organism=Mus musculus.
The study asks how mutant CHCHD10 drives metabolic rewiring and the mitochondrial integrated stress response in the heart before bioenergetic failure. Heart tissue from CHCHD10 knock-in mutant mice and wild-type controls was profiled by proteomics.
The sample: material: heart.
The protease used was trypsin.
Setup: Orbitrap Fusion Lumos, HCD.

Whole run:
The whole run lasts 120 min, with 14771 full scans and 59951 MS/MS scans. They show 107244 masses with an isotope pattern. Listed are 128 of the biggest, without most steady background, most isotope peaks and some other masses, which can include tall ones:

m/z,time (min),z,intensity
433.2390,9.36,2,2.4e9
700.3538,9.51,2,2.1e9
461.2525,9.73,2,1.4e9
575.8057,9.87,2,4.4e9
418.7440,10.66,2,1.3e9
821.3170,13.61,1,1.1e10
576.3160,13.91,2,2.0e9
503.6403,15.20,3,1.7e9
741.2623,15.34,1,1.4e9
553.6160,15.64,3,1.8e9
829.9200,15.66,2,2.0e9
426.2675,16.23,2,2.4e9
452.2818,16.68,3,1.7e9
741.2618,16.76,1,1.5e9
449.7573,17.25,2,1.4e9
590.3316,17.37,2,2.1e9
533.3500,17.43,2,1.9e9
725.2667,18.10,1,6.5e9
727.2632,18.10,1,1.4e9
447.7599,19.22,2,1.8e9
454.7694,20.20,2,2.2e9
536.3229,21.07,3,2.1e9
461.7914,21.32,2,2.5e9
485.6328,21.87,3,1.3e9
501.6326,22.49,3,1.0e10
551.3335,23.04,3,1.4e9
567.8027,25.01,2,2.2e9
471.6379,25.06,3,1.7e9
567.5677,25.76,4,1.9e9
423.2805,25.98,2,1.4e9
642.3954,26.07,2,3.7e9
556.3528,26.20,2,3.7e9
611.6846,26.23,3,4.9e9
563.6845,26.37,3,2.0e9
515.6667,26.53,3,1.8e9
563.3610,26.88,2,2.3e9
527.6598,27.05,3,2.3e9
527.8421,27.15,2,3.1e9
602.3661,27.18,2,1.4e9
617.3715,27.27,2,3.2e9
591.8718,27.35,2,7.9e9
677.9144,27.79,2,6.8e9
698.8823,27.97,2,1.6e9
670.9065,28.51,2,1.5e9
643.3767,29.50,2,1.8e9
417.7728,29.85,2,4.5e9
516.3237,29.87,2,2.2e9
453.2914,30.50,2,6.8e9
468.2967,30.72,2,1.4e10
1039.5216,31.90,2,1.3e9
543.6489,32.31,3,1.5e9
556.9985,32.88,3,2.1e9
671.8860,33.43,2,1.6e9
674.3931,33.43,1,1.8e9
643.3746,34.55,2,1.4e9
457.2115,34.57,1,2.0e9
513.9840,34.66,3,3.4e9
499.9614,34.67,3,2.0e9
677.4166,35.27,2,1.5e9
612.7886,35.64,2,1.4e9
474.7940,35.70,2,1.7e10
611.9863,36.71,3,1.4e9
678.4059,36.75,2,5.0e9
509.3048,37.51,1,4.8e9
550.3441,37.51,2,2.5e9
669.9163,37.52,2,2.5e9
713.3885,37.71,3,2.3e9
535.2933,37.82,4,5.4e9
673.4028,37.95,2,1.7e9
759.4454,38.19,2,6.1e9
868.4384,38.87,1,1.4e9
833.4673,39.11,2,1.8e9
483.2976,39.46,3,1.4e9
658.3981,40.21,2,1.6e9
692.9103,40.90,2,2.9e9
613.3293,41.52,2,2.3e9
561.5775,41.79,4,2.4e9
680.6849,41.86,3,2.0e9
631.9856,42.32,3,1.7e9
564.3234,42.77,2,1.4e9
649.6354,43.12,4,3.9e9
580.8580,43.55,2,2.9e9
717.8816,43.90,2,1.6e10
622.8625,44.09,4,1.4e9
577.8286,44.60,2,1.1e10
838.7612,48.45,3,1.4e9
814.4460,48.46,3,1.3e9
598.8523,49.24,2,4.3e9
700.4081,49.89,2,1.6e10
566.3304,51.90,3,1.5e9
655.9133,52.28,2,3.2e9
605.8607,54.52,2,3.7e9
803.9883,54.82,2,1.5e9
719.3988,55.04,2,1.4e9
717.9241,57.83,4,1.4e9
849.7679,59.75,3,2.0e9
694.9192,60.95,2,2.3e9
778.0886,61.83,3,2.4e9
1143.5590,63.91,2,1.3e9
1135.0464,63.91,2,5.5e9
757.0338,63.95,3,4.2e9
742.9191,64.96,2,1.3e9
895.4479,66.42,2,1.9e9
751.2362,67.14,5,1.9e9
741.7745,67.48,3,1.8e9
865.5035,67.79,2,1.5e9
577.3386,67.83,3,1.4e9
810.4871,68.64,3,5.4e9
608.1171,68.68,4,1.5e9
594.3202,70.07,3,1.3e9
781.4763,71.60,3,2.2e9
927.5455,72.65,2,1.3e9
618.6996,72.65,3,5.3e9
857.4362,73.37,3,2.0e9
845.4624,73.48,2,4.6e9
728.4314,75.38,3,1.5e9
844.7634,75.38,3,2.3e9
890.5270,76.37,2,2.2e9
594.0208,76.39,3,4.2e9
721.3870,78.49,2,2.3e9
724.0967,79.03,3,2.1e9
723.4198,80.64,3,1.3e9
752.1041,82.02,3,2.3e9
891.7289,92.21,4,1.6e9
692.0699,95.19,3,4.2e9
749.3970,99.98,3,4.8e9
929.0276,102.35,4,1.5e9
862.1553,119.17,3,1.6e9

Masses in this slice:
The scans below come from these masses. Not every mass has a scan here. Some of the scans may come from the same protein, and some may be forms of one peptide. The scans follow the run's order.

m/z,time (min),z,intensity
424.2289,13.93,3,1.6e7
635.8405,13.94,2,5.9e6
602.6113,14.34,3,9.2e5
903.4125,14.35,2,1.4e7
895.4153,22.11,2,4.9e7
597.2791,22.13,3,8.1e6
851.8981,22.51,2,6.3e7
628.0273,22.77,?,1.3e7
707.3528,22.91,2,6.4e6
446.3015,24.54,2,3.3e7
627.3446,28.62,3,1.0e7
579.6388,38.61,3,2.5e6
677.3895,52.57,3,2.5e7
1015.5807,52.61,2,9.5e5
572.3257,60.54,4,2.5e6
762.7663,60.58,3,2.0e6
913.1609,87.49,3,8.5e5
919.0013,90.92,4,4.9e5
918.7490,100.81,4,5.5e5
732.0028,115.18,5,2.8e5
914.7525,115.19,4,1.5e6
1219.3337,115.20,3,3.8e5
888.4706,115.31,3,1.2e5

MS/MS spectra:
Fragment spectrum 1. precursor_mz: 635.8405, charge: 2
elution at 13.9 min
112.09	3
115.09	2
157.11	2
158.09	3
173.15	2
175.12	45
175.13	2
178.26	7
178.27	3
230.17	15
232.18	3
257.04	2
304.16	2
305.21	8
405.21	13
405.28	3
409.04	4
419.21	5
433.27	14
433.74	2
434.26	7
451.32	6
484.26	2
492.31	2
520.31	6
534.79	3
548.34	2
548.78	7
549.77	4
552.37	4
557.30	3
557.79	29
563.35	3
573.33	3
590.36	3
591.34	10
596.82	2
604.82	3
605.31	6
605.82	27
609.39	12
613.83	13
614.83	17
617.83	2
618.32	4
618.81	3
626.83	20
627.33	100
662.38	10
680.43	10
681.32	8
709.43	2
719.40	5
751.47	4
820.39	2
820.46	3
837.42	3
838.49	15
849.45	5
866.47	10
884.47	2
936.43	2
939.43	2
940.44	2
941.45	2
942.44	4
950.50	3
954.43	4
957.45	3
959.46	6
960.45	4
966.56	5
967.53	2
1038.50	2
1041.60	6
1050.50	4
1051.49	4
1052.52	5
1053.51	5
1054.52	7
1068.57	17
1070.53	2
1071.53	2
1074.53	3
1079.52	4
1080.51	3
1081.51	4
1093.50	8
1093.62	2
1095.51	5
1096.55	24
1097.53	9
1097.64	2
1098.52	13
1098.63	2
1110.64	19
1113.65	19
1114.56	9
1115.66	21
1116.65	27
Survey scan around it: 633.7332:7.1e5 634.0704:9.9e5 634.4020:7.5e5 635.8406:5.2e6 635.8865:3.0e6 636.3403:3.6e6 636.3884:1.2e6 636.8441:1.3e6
Interpreted peaks:
175.12  y1 +R
304.16  y2 +E
405.21  y3 +T
681.32  y5 +FE
837.42  y6 +R
419.21  y6 2+
434.26  b1 +[TMTpro]-E
590.36  b2 +R
866.47  b4 +FE
433.74  b4 2+
967.53  b5 +T
484.26  b5 2+
1096.55  b6 +E
548.78  b6 2+
157.11  y1-H2O
158.09  y1-NH3
573.33  b2-NH3
849.45  b4-NH3
950.50  b5-NH3
709.43  a3
1068.57  a6
626.83  precursor-H2O 2+
627.33  precursor-NH3 2+
112.09  immonium R-NH3
305.21  intact tag
Peptide call: [TMTpro]-ERFETER
Probability: 0.95
Source protein: Isoform 5 of LIM domain-binding protein 3 (Ldb3, Q9JKS4-5)
Further peaks fit a co-eluting peptide: [TMTpro]-QSAAGTK[TMTpro]/2 at m/z 635.89, with y1 451.32, b2 520.31, y2 552.37, b3 591.34, y3 609.39, b4 662.38, y4 680.43, b5 719.40, y5 751.47, b6 820.46

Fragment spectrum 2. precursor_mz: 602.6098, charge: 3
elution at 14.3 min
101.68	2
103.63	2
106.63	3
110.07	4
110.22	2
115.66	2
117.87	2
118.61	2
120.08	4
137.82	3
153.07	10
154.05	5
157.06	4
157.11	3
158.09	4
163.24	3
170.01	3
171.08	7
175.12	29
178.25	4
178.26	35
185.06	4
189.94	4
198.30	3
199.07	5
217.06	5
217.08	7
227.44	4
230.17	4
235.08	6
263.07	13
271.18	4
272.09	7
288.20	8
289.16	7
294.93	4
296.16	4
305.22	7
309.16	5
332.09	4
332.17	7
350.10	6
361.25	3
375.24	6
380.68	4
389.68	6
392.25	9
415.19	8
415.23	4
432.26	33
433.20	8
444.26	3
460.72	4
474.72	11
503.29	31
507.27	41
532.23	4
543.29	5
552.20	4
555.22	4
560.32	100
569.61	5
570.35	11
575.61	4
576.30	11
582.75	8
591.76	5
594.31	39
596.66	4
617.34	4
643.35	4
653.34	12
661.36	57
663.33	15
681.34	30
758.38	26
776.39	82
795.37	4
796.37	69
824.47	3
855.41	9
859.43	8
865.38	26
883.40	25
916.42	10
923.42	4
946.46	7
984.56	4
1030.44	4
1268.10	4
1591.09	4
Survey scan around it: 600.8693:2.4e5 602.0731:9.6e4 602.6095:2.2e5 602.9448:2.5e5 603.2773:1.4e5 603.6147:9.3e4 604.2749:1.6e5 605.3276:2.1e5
Interpreted peaks:
175.12  y1 +R
288.20  y2 +I
375.24  y3 +S
432.26  y4 +G
503.29  y5 +A
560.32  y6 +G
661.36  y7 +T
776.39  y8 +D
923.42  y9 +M[Oxidation]
392.25  b1 +[TMTpro]-S
507.27  b2 +D
594.31  b3 +S
681.34  b4 +S
796.37  b5 +D
883.40  b6 +S
157.11  y1-H2O
158.09  y1-NH3
271.18  y2-NH3
415.23  y4-NH3
543.29  y6-NH3
643.35  y7-H2O
758.38  y8-H2O
859.43  y9-CH4SO
946.46  y10-CH4SO
576.30  b3-H2O
663.33  b4-H2O
865.38  b6-H2O
653.34  a4
855.41  a6
199.07  int(DT-H2O)
217.06  int(SM[Oxidation]-H2O)
217.08  int(DT)
235.08  int(SM[Oxidation])
263.07  int(M[Oxidation]D)
332.09  int(DSM[Oxidation]-H2O)
350.10  int(DSM[Oxidation])
305.22  intact tag
Peptide call: [TMTpro]-SDSSDSM[Oxidation]DTGAGSIR
Probability: 0.99
Source protein: ATPase inhibitor, mitochondrial (Atp5if1, O35143)

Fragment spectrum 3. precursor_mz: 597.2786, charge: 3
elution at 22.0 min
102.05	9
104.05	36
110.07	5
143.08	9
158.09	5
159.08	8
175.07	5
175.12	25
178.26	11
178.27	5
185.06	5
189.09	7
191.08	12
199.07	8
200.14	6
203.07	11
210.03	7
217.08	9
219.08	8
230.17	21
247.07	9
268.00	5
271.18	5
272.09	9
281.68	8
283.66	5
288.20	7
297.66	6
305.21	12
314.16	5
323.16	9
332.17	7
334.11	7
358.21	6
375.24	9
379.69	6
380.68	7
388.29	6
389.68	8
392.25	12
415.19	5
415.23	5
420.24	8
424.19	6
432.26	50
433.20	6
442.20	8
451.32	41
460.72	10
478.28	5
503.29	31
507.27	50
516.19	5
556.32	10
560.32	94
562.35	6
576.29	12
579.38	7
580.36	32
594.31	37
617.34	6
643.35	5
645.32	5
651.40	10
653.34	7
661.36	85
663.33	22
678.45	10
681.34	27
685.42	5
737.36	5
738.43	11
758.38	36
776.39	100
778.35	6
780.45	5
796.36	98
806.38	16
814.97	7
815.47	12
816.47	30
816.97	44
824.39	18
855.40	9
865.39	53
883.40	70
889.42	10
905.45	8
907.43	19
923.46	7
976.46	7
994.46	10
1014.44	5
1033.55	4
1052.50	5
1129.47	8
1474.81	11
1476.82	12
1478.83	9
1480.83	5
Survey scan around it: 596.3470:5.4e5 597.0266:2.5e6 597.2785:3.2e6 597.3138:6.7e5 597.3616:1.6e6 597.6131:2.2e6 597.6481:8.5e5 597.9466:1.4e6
Compared with scan 2, this peptide measures about 15.99 Da lighter. Recurring here: that scan's y1, y2, y3, y4, y5, y6, y7 and y8. Moved by the same mass: scan 2's y9 to 907.43.
Interpreted peaks:
175.12  y1 +R
288.20  y2 +I
375.24  y3 +S
432.26  y4 +G
503.29  y5 +A
560.32  y6 +G
661.36  y7 +T
776.39  y8 +D
907.43  y9 +M
994.46  y10 +S
392.25  b1 +[TMTpro]-S
507.27  b2 +D
594.31  b3 +S
681.34  b4 +S
796.36  b5 +D
883.40  b6 +S
1014.44  b7 +M
1129.47  b8 +D
158.09  y1-NH3
271.18  y2-NH3
358.21  y3-NH3
415.23  y4-NH3
643.35  y7-H2O
758.38  y8-H2O
379.69  y8-H2O 2+
889.42  y9-H2O
976.46  y10-H2O
576.29  b3-H2O
663.33  b4-H2O
778.35  b5-H2O
865.39  b6-H2O
653.34  a4
855.40  a6
159.08  int(TG)
175.07  int(SS)
185.06  int(DS-H2O)
189.09  int(DT-CO)
191.08  int(SM-CO)
199.07  int(DT-H2O)
203.07  int(DS)
217.08  int(DT)
219.08  int(SM)
247.07  int(MD)
334.11  int(DSM)
104.05  immonium M
305.21  intact tag
Peptide call: [TMTpro]-SDSSDSMDTGAGSIR
Probability: 0.99
Source protein: ATPase inhibitor, mitochondrial (Atp5if1, O35143)

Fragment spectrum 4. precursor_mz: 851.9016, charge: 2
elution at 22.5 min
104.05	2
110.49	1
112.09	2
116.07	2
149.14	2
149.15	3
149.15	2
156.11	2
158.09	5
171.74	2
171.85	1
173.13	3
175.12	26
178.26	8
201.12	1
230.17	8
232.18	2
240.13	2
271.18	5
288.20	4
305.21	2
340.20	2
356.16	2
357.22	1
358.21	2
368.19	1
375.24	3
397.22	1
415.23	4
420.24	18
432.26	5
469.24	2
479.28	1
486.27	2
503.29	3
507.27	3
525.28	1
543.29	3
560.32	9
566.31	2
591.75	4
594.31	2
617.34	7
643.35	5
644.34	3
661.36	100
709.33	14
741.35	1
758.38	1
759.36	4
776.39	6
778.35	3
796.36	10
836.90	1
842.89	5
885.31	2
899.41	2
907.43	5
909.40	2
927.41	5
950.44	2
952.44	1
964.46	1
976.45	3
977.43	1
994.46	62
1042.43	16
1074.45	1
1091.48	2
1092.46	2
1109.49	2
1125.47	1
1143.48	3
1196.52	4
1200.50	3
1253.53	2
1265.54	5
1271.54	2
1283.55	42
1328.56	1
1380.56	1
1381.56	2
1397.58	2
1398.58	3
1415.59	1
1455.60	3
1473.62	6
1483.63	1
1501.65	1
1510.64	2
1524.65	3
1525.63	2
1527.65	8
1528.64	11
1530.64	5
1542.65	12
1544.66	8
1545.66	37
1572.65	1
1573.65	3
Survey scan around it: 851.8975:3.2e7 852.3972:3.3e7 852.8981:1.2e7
Compared with scan 3, the neutral mass is about 87.03 Da lighter. Recurring here: scan 3's y3, y4, y5, y6, y7, y8, y9 and y10. Moved by the same mass: scan 3's b2 to 420.24 (b1 here), b3 to 507.27 (b2 here), b4 to 594.31 (b3 here), b5 to 709.33 (b4 here), b6 to 796.36 (b5 here).
Interpreted peaks:
175.12  y1 +R
288.20  y2 +I
375.24  y3 +S
432.26  y4 +G
503.29  y5 +A
560.32  y6 +G
661.36  y7 +T
776.39  y8 +D
907.43  y9 +M
994.46  y10 +S
1109.49  y11 +D
1196.52  y12 +S
1283.55  y13 +S
420.24  b1 +[TMTpro]-D
507.27  b2 +S
594.31  b3 +S
709.33  b4 +D
796.36  b5 +S
927.41  b6 +M
1042.43  b7 +D
1143.48  b8 +T
1200.50  b9 +G
1271.54  b10 +A
1328.56  b11 +G
1415.59  b12 +S
158.09  y1-NH3
271.18  y2-NH3
357.22  y3-H2O
358.21  y3-NH3
415.23  y4-NH3
486.27  y5-NH3
543.29  y6-NH3
643.35  y7-H2O
644.34  y7-NH3
758.38  y8-H2O
759.36  y8-NH3
976.45  y10-H2O
977.43  y10-NH3
1091.48  y11-H2O
1092.46  y11-NH3
1265.54  y13-H2O
778.35  b5-H2O
909.40  b6-H2O
1125.47  b8-H2O
1253.53  b10-H2O
1397.58  b12-H2O
479.28  a2
566.31  a3
899.41  a6
842.89  precursor-H2O 2+
173.13  int(SI-CO)
201.12  int(SI)
104.05  immonium M
112.09  immonium R-NH3
305.21  intact tag
Peptide call: [TMTpro]-DSSDSMDTGAGSIR
Probability: 0.99
Source protein: ATPase inhibitor, mitochondrial (Atp5if1, O35143)

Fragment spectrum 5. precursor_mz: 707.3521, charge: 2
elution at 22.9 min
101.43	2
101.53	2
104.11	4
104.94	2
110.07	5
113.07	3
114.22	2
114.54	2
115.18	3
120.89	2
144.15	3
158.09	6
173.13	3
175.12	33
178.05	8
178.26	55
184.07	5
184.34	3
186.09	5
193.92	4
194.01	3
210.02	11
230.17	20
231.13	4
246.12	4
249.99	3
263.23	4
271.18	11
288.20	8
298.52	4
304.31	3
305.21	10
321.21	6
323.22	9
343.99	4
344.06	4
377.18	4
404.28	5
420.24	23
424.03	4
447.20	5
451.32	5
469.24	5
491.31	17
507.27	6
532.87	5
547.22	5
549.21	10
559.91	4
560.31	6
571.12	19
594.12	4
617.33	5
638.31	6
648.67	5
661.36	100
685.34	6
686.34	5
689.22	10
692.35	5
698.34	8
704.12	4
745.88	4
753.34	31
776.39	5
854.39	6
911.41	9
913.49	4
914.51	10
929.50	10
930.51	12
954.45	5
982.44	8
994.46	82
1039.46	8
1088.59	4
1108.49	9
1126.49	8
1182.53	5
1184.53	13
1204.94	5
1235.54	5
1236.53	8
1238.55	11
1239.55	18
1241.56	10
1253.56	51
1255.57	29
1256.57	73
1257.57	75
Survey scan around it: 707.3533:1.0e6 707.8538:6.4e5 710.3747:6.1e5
Compared with scan 4, this peptide measures about 289.10 Da lighter. The peaks in common include that scan's b1, b2, y1, y2, y6, y7, y8 and y10. Shifted by that mass: scan 4's b6 to 638.31 (b3 here), b7 to 753.34 (b4 here), b8 to 854.39 (b5 here), b9 to 911.41 (b6 here), b10 to 982.44 (b7 here).
Interpreted peaks:
175.12  y1 +R
288.20  y2 +I
560.31  y6
661.36  y7 +T
776.39  y8 +D
994.46  y10 +SM
420.24  b1 +[TMTpro]-D
507.27  b2 +S
638.31  b3 +M
753.34  b4 +D
854.39  b5 +T
911.41  b6 +G
982.44  b7 +A
1039.46  b8 +G
1126.49  b9 +S
158.09  y1-NH3
271.18  y2-NH3
1108.49  b9-H2O
954.45  a7
698.34  precursor-H2O 2+
186.09  int(GAG)
305.21  intact tag
Peptide call: [TMTpro]-DSMDTGAGSIR
Probability: 0.99
Source protein: ATPase inhibitor, mitochondrial (Atp5if1, O35143)

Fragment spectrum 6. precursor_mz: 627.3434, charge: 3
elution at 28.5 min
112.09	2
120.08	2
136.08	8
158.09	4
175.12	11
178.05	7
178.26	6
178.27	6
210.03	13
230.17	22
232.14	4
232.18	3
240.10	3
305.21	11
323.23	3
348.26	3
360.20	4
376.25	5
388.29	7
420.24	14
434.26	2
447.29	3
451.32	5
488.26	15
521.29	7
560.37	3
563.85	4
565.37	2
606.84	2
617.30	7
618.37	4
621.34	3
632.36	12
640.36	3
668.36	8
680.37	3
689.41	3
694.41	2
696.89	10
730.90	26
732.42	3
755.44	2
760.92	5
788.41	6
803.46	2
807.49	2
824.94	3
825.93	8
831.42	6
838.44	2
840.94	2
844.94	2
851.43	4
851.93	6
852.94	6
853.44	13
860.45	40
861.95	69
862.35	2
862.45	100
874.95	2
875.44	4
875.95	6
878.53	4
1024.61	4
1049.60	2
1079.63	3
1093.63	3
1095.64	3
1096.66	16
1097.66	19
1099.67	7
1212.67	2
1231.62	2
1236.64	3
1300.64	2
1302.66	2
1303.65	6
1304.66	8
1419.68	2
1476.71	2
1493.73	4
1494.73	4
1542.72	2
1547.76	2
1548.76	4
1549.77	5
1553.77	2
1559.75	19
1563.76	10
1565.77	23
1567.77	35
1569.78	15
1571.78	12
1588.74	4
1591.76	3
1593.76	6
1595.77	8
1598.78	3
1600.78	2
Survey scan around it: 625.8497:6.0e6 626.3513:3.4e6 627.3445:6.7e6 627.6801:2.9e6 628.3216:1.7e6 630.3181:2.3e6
Interpreted peaks:
175.12  y1 +R
232.14  y2 +G
360.20  y3 +Q
488.26  y4 +Q
617.30  y5 +E
1049.60  y6 +K[TMTpro]
1212.67  y7 +Y
606.84  y7 2+
680.37  y8 2+ +F
730.90  y9 2+ +T
420.24  b1 +[TMTpro]-D
521.29  b2 +T
668.36  b3 +F
831.42  b4 +Y
632.36  b5 2+ +K[TMTpro]
696.89  b6 2+ +E
760.92  b7 2+ +Q
824.94  b8 2+ +Q
158.09  y1-NH3
640.36  a3
621.34  precursor-H2O 3+
112.09  immonium R-NH3
120.08  immonium F
136.08  immonium Y
305.21  intact tag
Peptide call: [TMTpro]-DTFYK[TMTpro]EQQGR
Probability: 0.99
Source protein: MICOS complex subunit Mic25 (Chchd6, Q91VN4)

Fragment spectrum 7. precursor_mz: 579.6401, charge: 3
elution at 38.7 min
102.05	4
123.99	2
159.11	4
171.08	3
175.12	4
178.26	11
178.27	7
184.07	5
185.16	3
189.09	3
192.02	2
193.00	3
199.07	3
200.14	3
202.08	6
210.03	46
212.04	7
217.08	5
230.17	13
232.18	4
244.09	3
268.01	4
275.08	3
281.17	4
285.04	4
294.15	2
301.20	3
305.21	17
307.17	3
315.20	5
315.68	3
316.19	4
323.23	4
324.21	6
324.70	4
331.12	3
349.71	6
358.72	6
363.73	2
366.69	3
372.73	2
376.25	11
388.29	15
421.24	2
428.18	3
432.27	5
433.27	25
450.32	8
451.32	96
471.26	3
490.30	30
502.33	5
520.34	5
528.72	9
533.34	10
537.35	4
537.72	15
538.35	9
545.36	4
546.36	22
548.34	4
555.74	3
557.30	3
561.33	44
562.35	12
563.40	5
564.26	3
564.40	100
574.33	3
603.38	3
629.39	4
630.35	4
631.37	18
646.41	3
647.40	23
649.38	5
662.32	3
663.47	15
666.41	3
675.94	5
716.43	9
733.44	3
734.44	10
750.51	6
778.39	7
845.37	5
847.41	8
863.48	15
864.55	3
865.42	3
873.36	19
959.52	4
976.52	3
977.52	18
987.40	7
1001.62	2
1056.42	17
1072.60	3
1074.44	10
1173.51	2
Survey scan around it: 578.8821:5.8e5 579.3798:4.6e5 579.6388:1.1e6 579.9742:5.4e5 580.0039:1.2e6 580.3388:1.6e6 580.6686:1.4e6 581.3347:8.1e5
Interpreted peaks:
451.32  y1 +K[TMTpro]
564.40  y2 +I
663.47  y3 +V
750.51  y4 +S
433.27  b1 +[TMTpro]-Q
561.33  b2 +Q
987.40  b6
1074.44  b7 +S
1173.51  b8 +V
630.35  b3-H2O
1056.42  b7-H2O
533.34  a2
305.21  intact tag
Peptide call: [TMTpro]-QQSEGDSVIK[TMTpro] plus a calcium ion in place of two protons (+37.947 Da), site not determined
Probability: 0.90
Source protein: Thyroid hormone receptor interactor 11 (Trip11, B2RY51)

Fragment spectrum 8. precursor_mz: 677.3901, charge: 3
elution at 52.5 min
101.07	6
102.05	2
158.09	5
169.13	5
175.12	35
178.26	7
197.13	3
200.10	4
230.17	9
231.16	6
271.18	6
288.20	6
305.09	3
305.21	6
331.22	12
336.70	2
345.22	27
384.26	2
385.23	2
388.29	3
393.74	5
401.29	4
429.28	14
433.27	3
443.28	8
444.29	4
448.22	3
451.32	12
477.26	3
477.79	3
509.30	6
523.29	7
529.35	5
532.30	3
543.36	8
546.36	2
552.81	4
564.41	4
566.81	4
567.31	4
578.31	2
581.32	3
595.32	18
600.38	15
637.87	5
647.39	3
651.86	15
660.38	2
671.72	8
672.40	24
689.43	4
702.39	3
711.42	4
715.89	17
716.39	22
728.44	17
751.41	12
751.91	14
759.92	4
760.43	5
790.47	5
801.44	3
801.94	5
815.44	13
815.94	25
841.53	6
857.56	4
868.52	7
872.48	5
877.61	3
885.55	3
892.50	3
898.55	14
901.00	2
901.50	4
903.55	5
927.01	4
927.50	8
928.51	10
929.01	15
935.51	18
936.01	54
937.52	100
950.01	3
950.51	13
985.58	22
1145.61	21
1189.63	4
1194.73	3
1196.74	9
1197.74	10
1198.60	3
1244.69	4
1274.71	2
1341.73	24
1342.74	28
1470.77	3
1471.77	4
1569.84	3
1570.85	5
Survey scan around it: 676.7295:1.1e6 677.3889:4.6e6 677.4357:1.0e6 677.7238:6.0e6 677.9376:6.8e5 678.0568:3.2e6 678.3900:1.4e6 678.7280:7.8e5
Interpreted peaks:
175.12  y1 +R
288.20  y2 +L
401.29  y3 +I
529.35  y4 +Q
600.38  y5 +A
728.44  y6 +Q
841.53  y7 +L
898.55  y8 +G
985.58  y9 +S
1145.61  y10 +C[Carbamidomethyl]
1244.69  y11 +V
1341.73  y12 +P
1470.77  y13 +E
1569.84  y14 +V
231.16  b1 2+ +[TMTpro]-R
689.43  b3 +VE
345.22  b3 2+
393.74  b4 2+ +P
885.55  b5 +V
443.28  b5 2+
523.29  b6 2+ +C[Carbamidomethyl]
566.81  b7 2+ +S
1189.63  b8 +G
595.32  b8 2+
651.86  b9 2+ +L
715.89  b10 2+ +Q
751.41  b11 2+ +A
815.44  b12 2+ +Q
158.09  y1-NH3
271.18  y2-NH3
384.26  y3-NH3
711.42  y6-NH3
543.36  b2-NH3
672.40  b3-NH3
336.70  b3-NH3 2+
385.23  b4-NH3 2+
868.52  b5-NH3
857.56  a5
671.72  precursor-NH3 3+
169.13  int(PV-CO)
197.13  int(PV)
200.10  int(QA)
305.09  int(C[Carbamidomethyl]SG)
101.07  immonium Q
102.05  immonium E
305.21  intact tag
567.31  b7 2+ isotope
716.39  b10 2+ isotope
751.91  b11 2+ isotope
815.94  b12 2+ isotope
1342.74  y12 isotope
1471.77  y13 isotope
1570.85  y14 isotope
Peptide call: [TMTpro]-RVEPVC[Carbamidomethyl]SGLQAQILR
Probability: 0.99
Source protein: MICOS complex subunit Mic25 (Chchd6, Q91VN4)

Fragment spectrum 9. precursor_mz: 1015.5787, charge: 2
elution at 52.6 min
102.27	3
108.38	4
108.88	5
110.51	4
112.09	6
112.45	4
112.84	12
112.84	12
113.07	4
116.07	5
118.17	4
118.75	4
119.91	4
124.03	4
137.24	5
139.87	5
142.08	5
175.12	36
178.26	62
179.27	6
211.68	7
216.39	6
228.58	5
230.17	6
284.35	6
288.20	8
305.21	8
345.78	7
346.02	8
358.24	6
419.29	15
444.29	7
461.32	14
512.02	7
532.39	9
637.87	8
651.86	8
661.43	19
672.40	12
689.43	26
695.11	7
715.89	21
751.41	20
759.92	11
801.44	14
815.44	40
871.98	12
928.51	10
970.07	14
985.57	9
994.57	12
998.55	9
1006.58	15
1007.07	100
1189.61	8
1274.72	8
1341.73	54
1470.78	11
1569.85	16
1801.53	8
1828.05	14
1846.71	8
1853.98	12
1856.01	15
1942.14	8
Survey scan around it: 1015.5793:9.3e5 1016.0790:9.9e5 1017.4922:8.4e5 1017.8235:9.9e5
Same neutral mass as scan 8, in a different charge state and at about the same time. Shared peaks include that scan's b11 2+, b12 2+, y1, y2, y9, y12, y13 and y14.
Interpreted peaks:
175.12  y1 +R
288.20  y2 +L
985.57  y9
1341.73  y12 +PVC[Carbamidomethyl]
1470.78  y13 +E
1569.85  y14 +V
461.32  b1 +[TMTpro]-R
689.43  b3 +VE
651.86  b9 2+
715.89  b10 2+ +Q
751.41  b11 2+ +A
815.44  b12 2+ +Q
871.98  b13 2+ +I
672.40  b3-NH3
532.39  a2
661.43  a3
1006.58  precursor-H2O 2+
1007.07  precursor-NH3 2+
112.09  immonium R-NH3
305.21  intact tag
Peptide call: [TMTpro]-RVEPVC[Carbamidomethyl]SGLQAQILR
Probability: 0.99
Source protein: MICOS complex subunit Mic25 (Chchd6, Q91VN4)

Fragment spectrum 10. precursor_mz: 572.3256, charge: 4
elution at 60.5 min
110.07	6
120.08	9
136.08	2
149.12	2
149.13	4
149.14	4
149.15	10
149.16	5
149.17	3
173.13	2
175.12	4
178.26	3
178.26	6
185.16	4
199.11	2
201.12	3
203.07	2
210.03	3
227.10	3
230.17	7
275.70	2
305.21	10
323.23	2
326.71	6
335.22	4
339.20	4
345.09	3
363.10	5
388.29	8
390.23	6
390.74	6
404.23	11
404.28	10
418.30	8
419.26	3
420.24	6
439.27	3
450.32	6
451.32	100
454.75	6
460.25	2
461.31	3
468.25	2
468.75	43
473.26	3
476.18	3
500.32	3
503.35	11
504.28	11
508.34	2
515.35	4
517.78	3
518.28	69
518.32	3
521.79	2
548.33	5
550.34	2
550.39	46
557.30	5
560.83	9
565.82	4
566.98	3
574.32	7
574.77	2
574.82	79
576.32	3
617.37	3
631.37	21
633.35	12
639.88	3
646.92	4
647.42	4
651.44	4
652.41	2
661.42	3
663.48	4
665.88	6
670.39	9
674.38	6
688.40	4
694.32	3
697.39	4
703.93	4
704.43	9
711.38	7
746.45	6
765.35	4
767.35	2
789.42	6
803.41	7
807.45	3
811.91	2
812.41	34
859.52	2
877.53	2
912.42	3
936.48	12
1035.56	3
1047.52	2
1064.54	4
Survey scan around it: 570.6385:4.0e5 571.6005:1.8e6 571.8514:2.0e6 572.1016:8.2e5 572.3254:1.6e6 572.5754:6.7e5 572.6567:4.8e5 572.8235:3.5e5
Interpreted peaks:
451.32  y1 +K[TMTpro]
550.39  y2 +V
275.70  y2 2+
663.48  y3 +L
420.24  b1 +[TMTpro]-D
557.30  b2 +H
670.39  b3 +L
807.45  b4 +H
404.23  b4 2+
936.48  b5 +E
468.75  b5 2+
1035.56  b6 +V
518.28  b6 2+
574.82  b7 2+ +L
631.37  b8 2+ +L
711.38  b9 2+ +C[Carbamidomethyl]
812.41  b11 2+ +SD
504.28  y6-H2O 2+
560.83  y7-H2O 2+
617.37  y8-H2O 2+
565.82  b7-H2O 2+
803.41  b11-H2O 2+
203.07  int(SD)
345.09  int(C[Carbamidomethyl]SD-H2O)
363.10  int(C[Carbamidomethyl]SD)
476.18  int(LC[Carbamidomethyl]SD)
110.07  immonium H
305.21  intact tag
Peptide call: [TMTpro]-DHLHEVLLC[Carbamidomethyl]SDLVK[TMTpro]
Probability: 0.99
Source protein: MICOS complex subunit Mic25 (Chchd6, Q91VN4)
Further peaks fit a co-eluting peptide: [TMTpro]-LPHQFDTLVGER/3 at m/z 572.66, with y1 175.12, y4 460.25, b2 515.35, b3 652.41, y6 674.38, y7 789.42, y9 1064.54

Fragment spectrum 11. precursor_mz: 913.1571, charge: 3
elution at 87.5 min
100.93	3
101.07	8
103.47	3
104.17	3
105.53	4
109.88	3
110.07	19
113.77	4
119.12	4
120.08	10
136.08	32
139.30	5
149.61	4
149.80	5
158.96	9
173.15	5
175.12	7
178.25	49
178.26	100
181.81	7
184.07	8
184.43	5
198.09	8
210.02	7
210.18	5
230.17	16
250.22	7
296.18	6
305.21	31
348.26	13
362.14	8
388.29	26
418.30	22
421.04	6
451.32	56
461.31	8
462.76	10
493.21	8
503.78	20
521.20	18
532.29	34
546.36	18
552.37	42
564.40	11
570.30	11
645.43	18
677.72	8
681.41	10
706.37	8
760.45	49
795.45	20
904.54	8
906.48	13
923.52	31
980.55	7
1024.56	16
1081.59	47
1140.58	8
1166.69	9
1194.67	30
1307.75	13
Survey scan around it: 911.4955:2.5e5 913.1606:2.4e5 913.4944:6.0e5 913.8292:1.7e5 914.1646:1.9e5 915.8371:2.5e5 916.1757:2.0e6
Interpreted peaks:
451.32  y1 +K[TMTpro]
552.37  y2 +T
681.41  y3 +E
795.45  y4 +N
418.30  b1 +[TMTpro]-L
546.36  b2 +Q
645.43  b3 +V
760.45  b4 +D
923.52  b5 +Y
1024.56  b6 +T
1081.59  b7 +G
1194.67  b8 +L
1307.75  b9 +I
906.48  b5-NH3
101.07  immonium Q
136.08  immonium Y
305.21  intact tag
Peptide call: [TMTpro]-LQVDYTGLIQSYEQNETK[TMTpro]
Probability: 0.99
Source protein: Thyroid hormone receptor interactor 11 (Trip11, B2RY51)

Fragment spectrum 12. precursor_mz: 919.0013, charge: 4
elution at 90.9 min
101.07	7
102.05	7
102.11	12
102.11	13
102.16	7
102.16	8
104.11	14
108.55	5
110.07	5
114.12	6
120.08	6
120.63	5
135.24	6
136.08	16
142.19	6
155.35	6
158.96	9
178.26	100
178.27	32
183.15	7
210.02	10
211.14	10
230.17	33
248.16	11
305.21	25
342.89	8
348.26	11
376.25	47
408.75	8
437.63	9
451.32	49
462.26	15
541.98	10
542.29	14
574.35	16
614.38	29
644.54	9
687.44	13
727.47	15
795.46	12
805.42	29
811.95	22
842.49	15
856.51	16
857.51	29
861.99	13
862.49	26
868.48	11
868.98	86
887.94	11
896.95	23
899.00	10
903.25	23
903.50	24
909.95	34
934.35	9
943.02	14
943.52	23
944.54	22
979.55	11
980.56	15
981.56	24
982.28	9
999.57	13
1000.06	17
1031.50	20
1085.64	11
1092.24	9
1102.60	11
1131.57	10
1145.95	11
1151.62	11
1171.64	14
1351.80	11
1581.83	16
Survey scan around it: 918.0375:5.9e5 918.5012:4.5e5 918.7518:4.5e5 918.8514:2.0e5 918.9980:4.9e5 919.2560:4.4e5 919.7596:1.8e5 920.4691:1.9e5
Interpreted peaks:
451.32  y1 +K[TMTpro]
614.38  y2 +Y
727.47  y3 +L
842.49  y4 +D
376.25  b1 +[TMTpro]-A
574.35  b3 +PT
687.44  b4 +I
944.54  b6 +EQ
811.95  b9 2+ +MK[TMTpro]D
943.02  b11 2+ +VY
999.57  b12 2+ +I
348.26  a1
101.07  immonium Q
102.05  immonium E
136.08  immonium Y
305.21  intact tag
943.52  b11 2+ isotope
Peptide call: [TMTpro]-APTIEQMK[TMTpro]DVYIVQDLM[Oxidation]ETDLYK[TMTpro] selected as M+1
Probability: 0.98
Source protein: Mitogen-activated protein kinase 1 (Mapk1, P63085)

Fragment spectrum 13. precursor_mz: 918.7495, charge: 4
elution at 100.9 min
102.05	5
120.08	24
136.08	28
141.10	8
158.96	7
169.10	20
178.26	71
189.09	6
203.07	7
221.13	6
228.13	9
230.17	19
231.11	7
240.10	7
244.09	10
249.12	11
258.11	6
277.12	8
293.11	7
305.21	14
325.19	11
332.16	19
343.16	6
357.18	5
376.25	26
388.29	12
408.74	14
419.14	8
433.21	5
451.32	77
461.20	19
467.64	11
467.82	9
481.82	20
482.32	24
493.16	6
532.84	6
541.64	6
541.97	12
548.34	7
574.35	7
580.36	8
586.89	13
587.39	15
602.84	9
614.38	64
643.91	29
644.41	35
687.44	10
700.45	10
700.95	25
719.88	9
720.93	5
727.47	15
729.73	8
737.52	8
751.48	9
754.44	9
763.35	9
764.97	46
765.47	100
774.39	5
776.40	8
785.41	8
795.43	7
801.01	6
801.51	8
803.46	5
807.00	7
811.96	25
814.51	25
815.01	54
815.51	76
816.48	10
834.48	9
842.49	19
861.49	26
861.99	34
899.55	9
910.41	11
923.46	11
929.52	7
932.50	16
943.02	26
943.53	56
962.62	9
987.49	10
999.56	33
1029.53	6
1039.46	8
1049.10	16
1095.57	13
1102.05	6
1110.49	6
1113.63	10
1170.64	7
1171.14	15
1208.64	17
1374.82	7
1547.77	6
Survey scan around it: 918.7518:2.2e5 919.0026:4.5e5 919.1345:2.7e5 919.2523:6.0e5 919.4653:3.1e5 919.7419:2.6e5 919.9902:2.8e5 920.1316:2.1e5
Interpreted peaks:
451.32  y1 +K[TMTpro]
614.38  y2 +Y
727.47  y3 +L
842.49  y4 +D
376.25  b1 +[TMTpro]-A
574.35  b3 +PT
687.44  b4 +I
816.48  b5 +E
754.44  b8 2+ +QMK[TMTpro]
811.96  b9 2+ +D
861.49  b10 2+ +V
943.02  b11 2+ +Y
999.56  b12 2+ +I
1049.10  b13 2+ +V
1170.64  b15 2+ +QD
343.16  int(VQD)
357.18  int(QDL)
493.16  int(M[Oxidation]ETD)
102.05  immonium E
136.08  immonium Y
305.21  intact tag
861.99  b10 2+ isotope
943.53  b11 2+ isotope
1171.14  b15 2+ isotope
Peptide call: [TMTpro]-APTIEQMK[TMTpro]DVYIVQDLM[Oxidation]ETDLYK[TMTpro]
Probability: 0.99
Source protein: Mitogen-activated protein kinase 1 (Mapk1, P63085)

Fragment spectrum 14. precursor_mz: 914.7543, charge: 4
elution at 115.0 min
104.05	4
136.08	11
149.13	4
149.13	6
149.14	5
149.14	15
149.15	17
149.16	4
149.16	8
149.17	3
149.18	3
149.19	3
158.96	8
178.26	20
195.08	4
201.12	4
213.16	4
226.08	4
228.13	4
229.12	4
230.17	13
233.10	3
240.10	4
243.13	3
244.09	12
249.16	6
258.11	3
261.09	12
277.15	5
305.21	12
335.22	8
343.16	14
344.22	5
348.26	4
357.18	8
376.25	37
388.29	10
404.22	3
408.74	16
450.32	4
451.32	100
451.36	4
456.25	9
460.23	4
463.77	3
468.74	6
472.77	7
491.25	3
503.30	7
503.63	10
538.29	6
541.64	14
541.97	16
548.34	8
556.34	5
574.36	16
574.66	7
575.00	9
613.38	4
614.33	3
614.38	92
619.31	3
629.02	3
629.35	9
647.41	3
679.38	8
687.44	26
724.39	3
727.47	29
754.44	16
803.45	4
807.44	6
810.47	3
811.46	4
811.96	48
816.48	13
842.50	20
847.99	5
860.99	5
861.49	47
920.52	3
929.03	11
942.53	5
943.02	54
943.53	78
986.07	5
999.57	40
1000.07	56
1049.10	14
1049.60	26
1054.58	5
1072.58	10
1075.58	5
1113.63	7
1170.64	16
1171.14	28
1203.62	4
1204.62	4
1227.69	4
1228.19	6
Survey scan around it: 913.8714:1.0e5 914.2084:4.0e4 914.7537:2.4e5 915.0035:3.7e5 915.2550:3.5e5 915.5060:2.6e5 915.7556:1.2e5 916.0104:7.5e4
Against scan 13, this peptide measures about 15.98 Da lighter. Shared peaks include scan 13's b11 2+, b12 2+, b13 2+, b15 2+, y1, y2, y3 and y4.
Interpreted peaks:
451.32  y1 +K[TMTpro]
614.38  y2 +Y
727.47  y3 +L
842.50  y4 +D
1072.58  y6 +ET
1203.62  y7 +M
376.25  b1 +[TMTpro]-A
574.36  b3 +PT
687.44  b4 +I
816.48  b5 +E
1075.58  b7 +QM
754.44  b8 2+ +K[TMTpro]
811.96  b9 2+ +D
861.49  b10 2+ +V
943.02  b11 2+ +Y
999.57  b12 2+ +I
1049.10  b13 2+ +V
1170.64  b15 2+ +QD
1054.58  y6-H2O
556.34  b3-H2O
348.26  a1
201.12  int(DL-CO)
213.16  int(IV)
228.13  int(VQ)
229.12  int(DL)
233.10  int(ME-CO)
240.10  int(EQ-H2O)
243.13  int(IE)
244.09  int(QD)
249.16  int(YI-CO)
258.11  int(EQ)
261.09  int(ME)
277.15  int(YI)
343.16  int(VQD)
357.18  int(QDL)
456.25  int(IVQD)
491.25  int(DVYI)
548.34  int(K[TMTpro]D)
647.41  int(K[TMTpro]DV)
679.38  int(MK[TMTpro]D)
807.44  int(QMK[TMTpro]D)
810.47  int(K[TMTpro]DVY)
104.05  immonium M
136.08  immonium Y
305.21  intact tag
943.53  b11 2+ isotope
1000.07  b12 2+ isotope
1049.60  b13 2+ isotope
1171.14  b15 2+ isotope
1204.62  y7 isotope
Peptide call: [TMTpro]-APTIEQMK[TMTpro]DVYIVQDLMETDLYK[TMTpro]
Probability: 0.99
Source protein: Mitogen-activated protein kinase 1 (Mapk1, P63085)

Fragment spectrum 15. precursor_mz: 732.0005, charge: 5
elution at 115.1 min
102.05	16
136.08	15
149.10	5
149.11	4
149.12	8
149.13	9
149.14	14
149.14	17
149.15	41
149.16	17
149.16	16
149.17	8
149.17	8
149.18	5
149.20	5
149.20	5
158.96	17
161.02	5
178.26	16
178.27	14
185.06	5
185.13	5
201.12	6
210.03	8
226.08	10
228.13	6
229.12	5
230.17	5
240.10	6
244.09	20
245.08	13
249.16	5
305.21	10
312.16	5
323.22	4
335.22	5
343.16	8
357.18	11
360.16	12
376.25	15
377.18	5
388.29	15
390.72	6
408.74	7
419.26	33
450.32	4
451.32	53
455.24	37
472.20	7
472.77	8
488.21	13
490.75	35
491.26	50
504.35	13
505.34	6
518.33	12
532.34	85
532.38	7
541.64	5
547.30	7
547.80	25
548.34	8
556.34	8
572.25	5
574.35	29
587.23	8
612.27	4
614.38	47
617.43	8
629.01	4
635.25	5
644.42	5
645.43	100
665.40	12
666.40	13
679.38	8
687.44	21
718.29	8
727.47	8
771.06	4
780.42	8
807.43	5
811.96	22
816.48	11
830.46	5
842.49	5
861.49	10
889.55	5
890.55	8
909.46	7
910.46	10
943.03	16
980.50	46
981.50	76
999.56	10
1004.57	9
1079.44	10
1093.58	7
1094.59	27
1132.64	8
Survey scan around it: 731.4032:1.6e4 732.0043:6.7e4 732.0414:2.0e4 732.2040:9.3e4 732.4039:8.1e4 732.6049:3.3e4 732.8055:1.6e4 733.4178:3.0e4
Same neutral mass as scan 14, in a different charge state and at about the same time. The peaks in common include that scan's b9 2+, b10 2+, b11 2+, b12 2+, y1, y2, y3 and y4.
Interpreted peaks:
451.32  y1 +K[TMTpro]
614.38  y2 +Y
727.47  y3 +L
842.49  y4 +D
376.25  b1 +[TMTpro]-A
574.35  b3 +PT
687.44  b4 +I
816.48  b5 +E
811.96  b9 2+
861.49  b10 2+ +V
943.03  b11 2+ +Y
999.56  b12 2+ +I
556.34  b3-H2O
102.05  immonium E
136.08  immonium Y
305.21  intact tag
Peptide call: [TMTpro]-APTIEQMK[TMTpro]DVYIVQDLMETDLYK[TMTpro]
Probability: 0.99
Source protein: Mitogen-activated protein kinase 1 (Mapk1, P63085)

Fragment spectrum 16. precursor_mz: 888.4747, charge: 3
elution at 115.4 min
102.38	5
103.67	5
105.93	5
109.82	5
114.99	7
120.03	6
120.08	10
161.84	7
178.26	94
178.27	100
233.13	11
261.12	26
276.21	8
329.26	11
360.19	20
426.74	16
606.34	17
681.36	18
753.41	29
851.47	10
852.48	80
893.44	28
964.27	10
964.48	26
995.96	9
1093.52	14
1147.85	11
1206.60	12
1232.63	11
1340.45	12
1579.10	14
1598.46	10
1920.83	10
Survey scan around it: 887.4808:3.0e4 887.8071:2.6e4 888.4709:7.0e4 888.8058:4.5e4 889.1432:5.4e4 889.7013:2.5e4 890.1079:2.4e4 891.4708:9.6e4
Interpreted peaks:
681.36  y5
893.44  y7 +PD
964.48  y8 +A
1093.52  y9 +E
1206.60  y10 +I
606.34  b3 +[TMTpro]-TAE
753.41  b4 +F
852.48  b5 +V
360.19  int(VPY)
120.08  immonium F
Peptide call: [TMTpro]-TAEFVPYVVFIEAPDYETLR
Probability: 0.90
Source protein: MAGUK p55 subfamily member 2 (Mpp2, Q9WV34)

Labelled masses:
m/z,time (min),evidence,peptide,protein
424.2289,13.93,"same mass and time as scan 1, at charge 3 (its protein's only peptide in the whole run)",[TMTpro]-ERFETER,Ldb3 (rests on one peptide)
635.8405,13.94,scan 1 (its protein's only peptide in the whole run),[TMTpro]-ERFETER,Ldb3 (rests on one peptide)
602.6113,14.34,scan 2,[TMTpro]-SDSSDSM[Oxidation]DTGAGSIR,Atp5if1
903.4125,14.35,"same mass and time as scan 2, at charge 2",[TMTpro]-SDSSDSM[Oxidation]DTGAGSIR,Atp5if1
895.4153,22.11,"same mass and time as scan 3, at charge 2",[TMTpro]-SDSSDSMDTGAGSIR,Atp5if1
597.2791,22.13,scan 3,[TMTpro]-SDSSDSMDTGAGSIR,Atp5if1
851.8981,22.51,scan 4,[TMTpro]-DSSDSMDTGAGSIR,Atp5if1
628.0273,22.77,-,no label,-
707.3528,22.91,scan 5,[TMTpro]-DSMDTGAGSIR,Atp5if1
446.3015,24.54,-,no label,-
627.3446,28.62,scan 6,[TMTpro]-DTFYK[TMTpro]EQQGR,Chchd6
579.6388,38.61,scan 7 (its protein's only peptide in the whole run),"[TMTpro]-QQSEGDSVIK[TMTpro] and a calcium ion in place of two protons (+37.947 Da), position not fixed by the fragments",Trip11 (rests on one peptide)
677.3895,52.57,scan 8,[TMTpro]-RVEPVC[Carbamidomethyl]SGLQAQILR,Chchd6
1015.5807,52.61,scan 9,[TMTpro]-RVEPVC[Carbamidomethyl]SGLQAQILR,Chchd6
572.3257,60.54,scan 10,[TMTpro]-DHLHEVLLC[Carbamidomethyl]SDLVK[TMTpro],Chchd6
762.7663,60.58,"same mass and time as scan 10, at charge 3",[TMTpro]-DHLHEVLLC[Carbamidomethyl]SDLVK[TMTpro],Chchd6
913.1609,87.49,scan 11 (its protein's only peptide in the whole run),[TMTpro]-LQVDYTGLIQSYEQNETK[TMTpro],Trip11 (rests on one peptide)
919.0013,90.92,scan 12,[TMTpro]-APTIEQMK[TMTpro]DVYIVQDLM[Oxidation]ETDLYK[TMTpro] selected as M+1,Mapk1
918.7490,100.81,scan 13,[TMTpro]-APTIEQMK[TMTpro]DVYIVQDLM[Oxidation]ETDLYK[TMTpro],Mapk1
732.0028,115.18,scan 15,[TMTpro]-APTIEQMK[TMTpro]DVYIVQDLMETDLYK[TMTpro],Mapk1
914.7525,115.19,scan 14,[TMTpro]-APTIEQMK[TMTpro]DVYIVQDLMETDLYK[TMTpro],Mapk1
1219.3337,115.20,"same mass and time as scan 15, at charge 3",[TMTpro]-APTIEQMK[TMTpro]DVYIVQDLMETDLYK[TMTpro],Mapk1
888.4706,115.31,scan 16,[TMTpro]-TAEFVPYVVFIEAPDYETLR,Mpp2

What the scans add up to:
- Scans 2, 3, 4 and 5: 3 peptides of ATPase inhibitor, mitochondrial (Atp5if1, O35143). These scans cover residues 27-41 of its 106 residues.
- Scans 6, 8, 9 and 10: 3 peptides of MICOS complex subunit Mic25 (Chchd6, Q91VN4). These scans cover residues 190-199, 230-244 and 248-261 of its 273 residues.
- Scans 7 and 11: 2 peptides of Thyroid hormone receptor interactor 11 (Trip11, B2RY51). These scans cover residues 521-530 and 1260-1277 of its 1976 residues.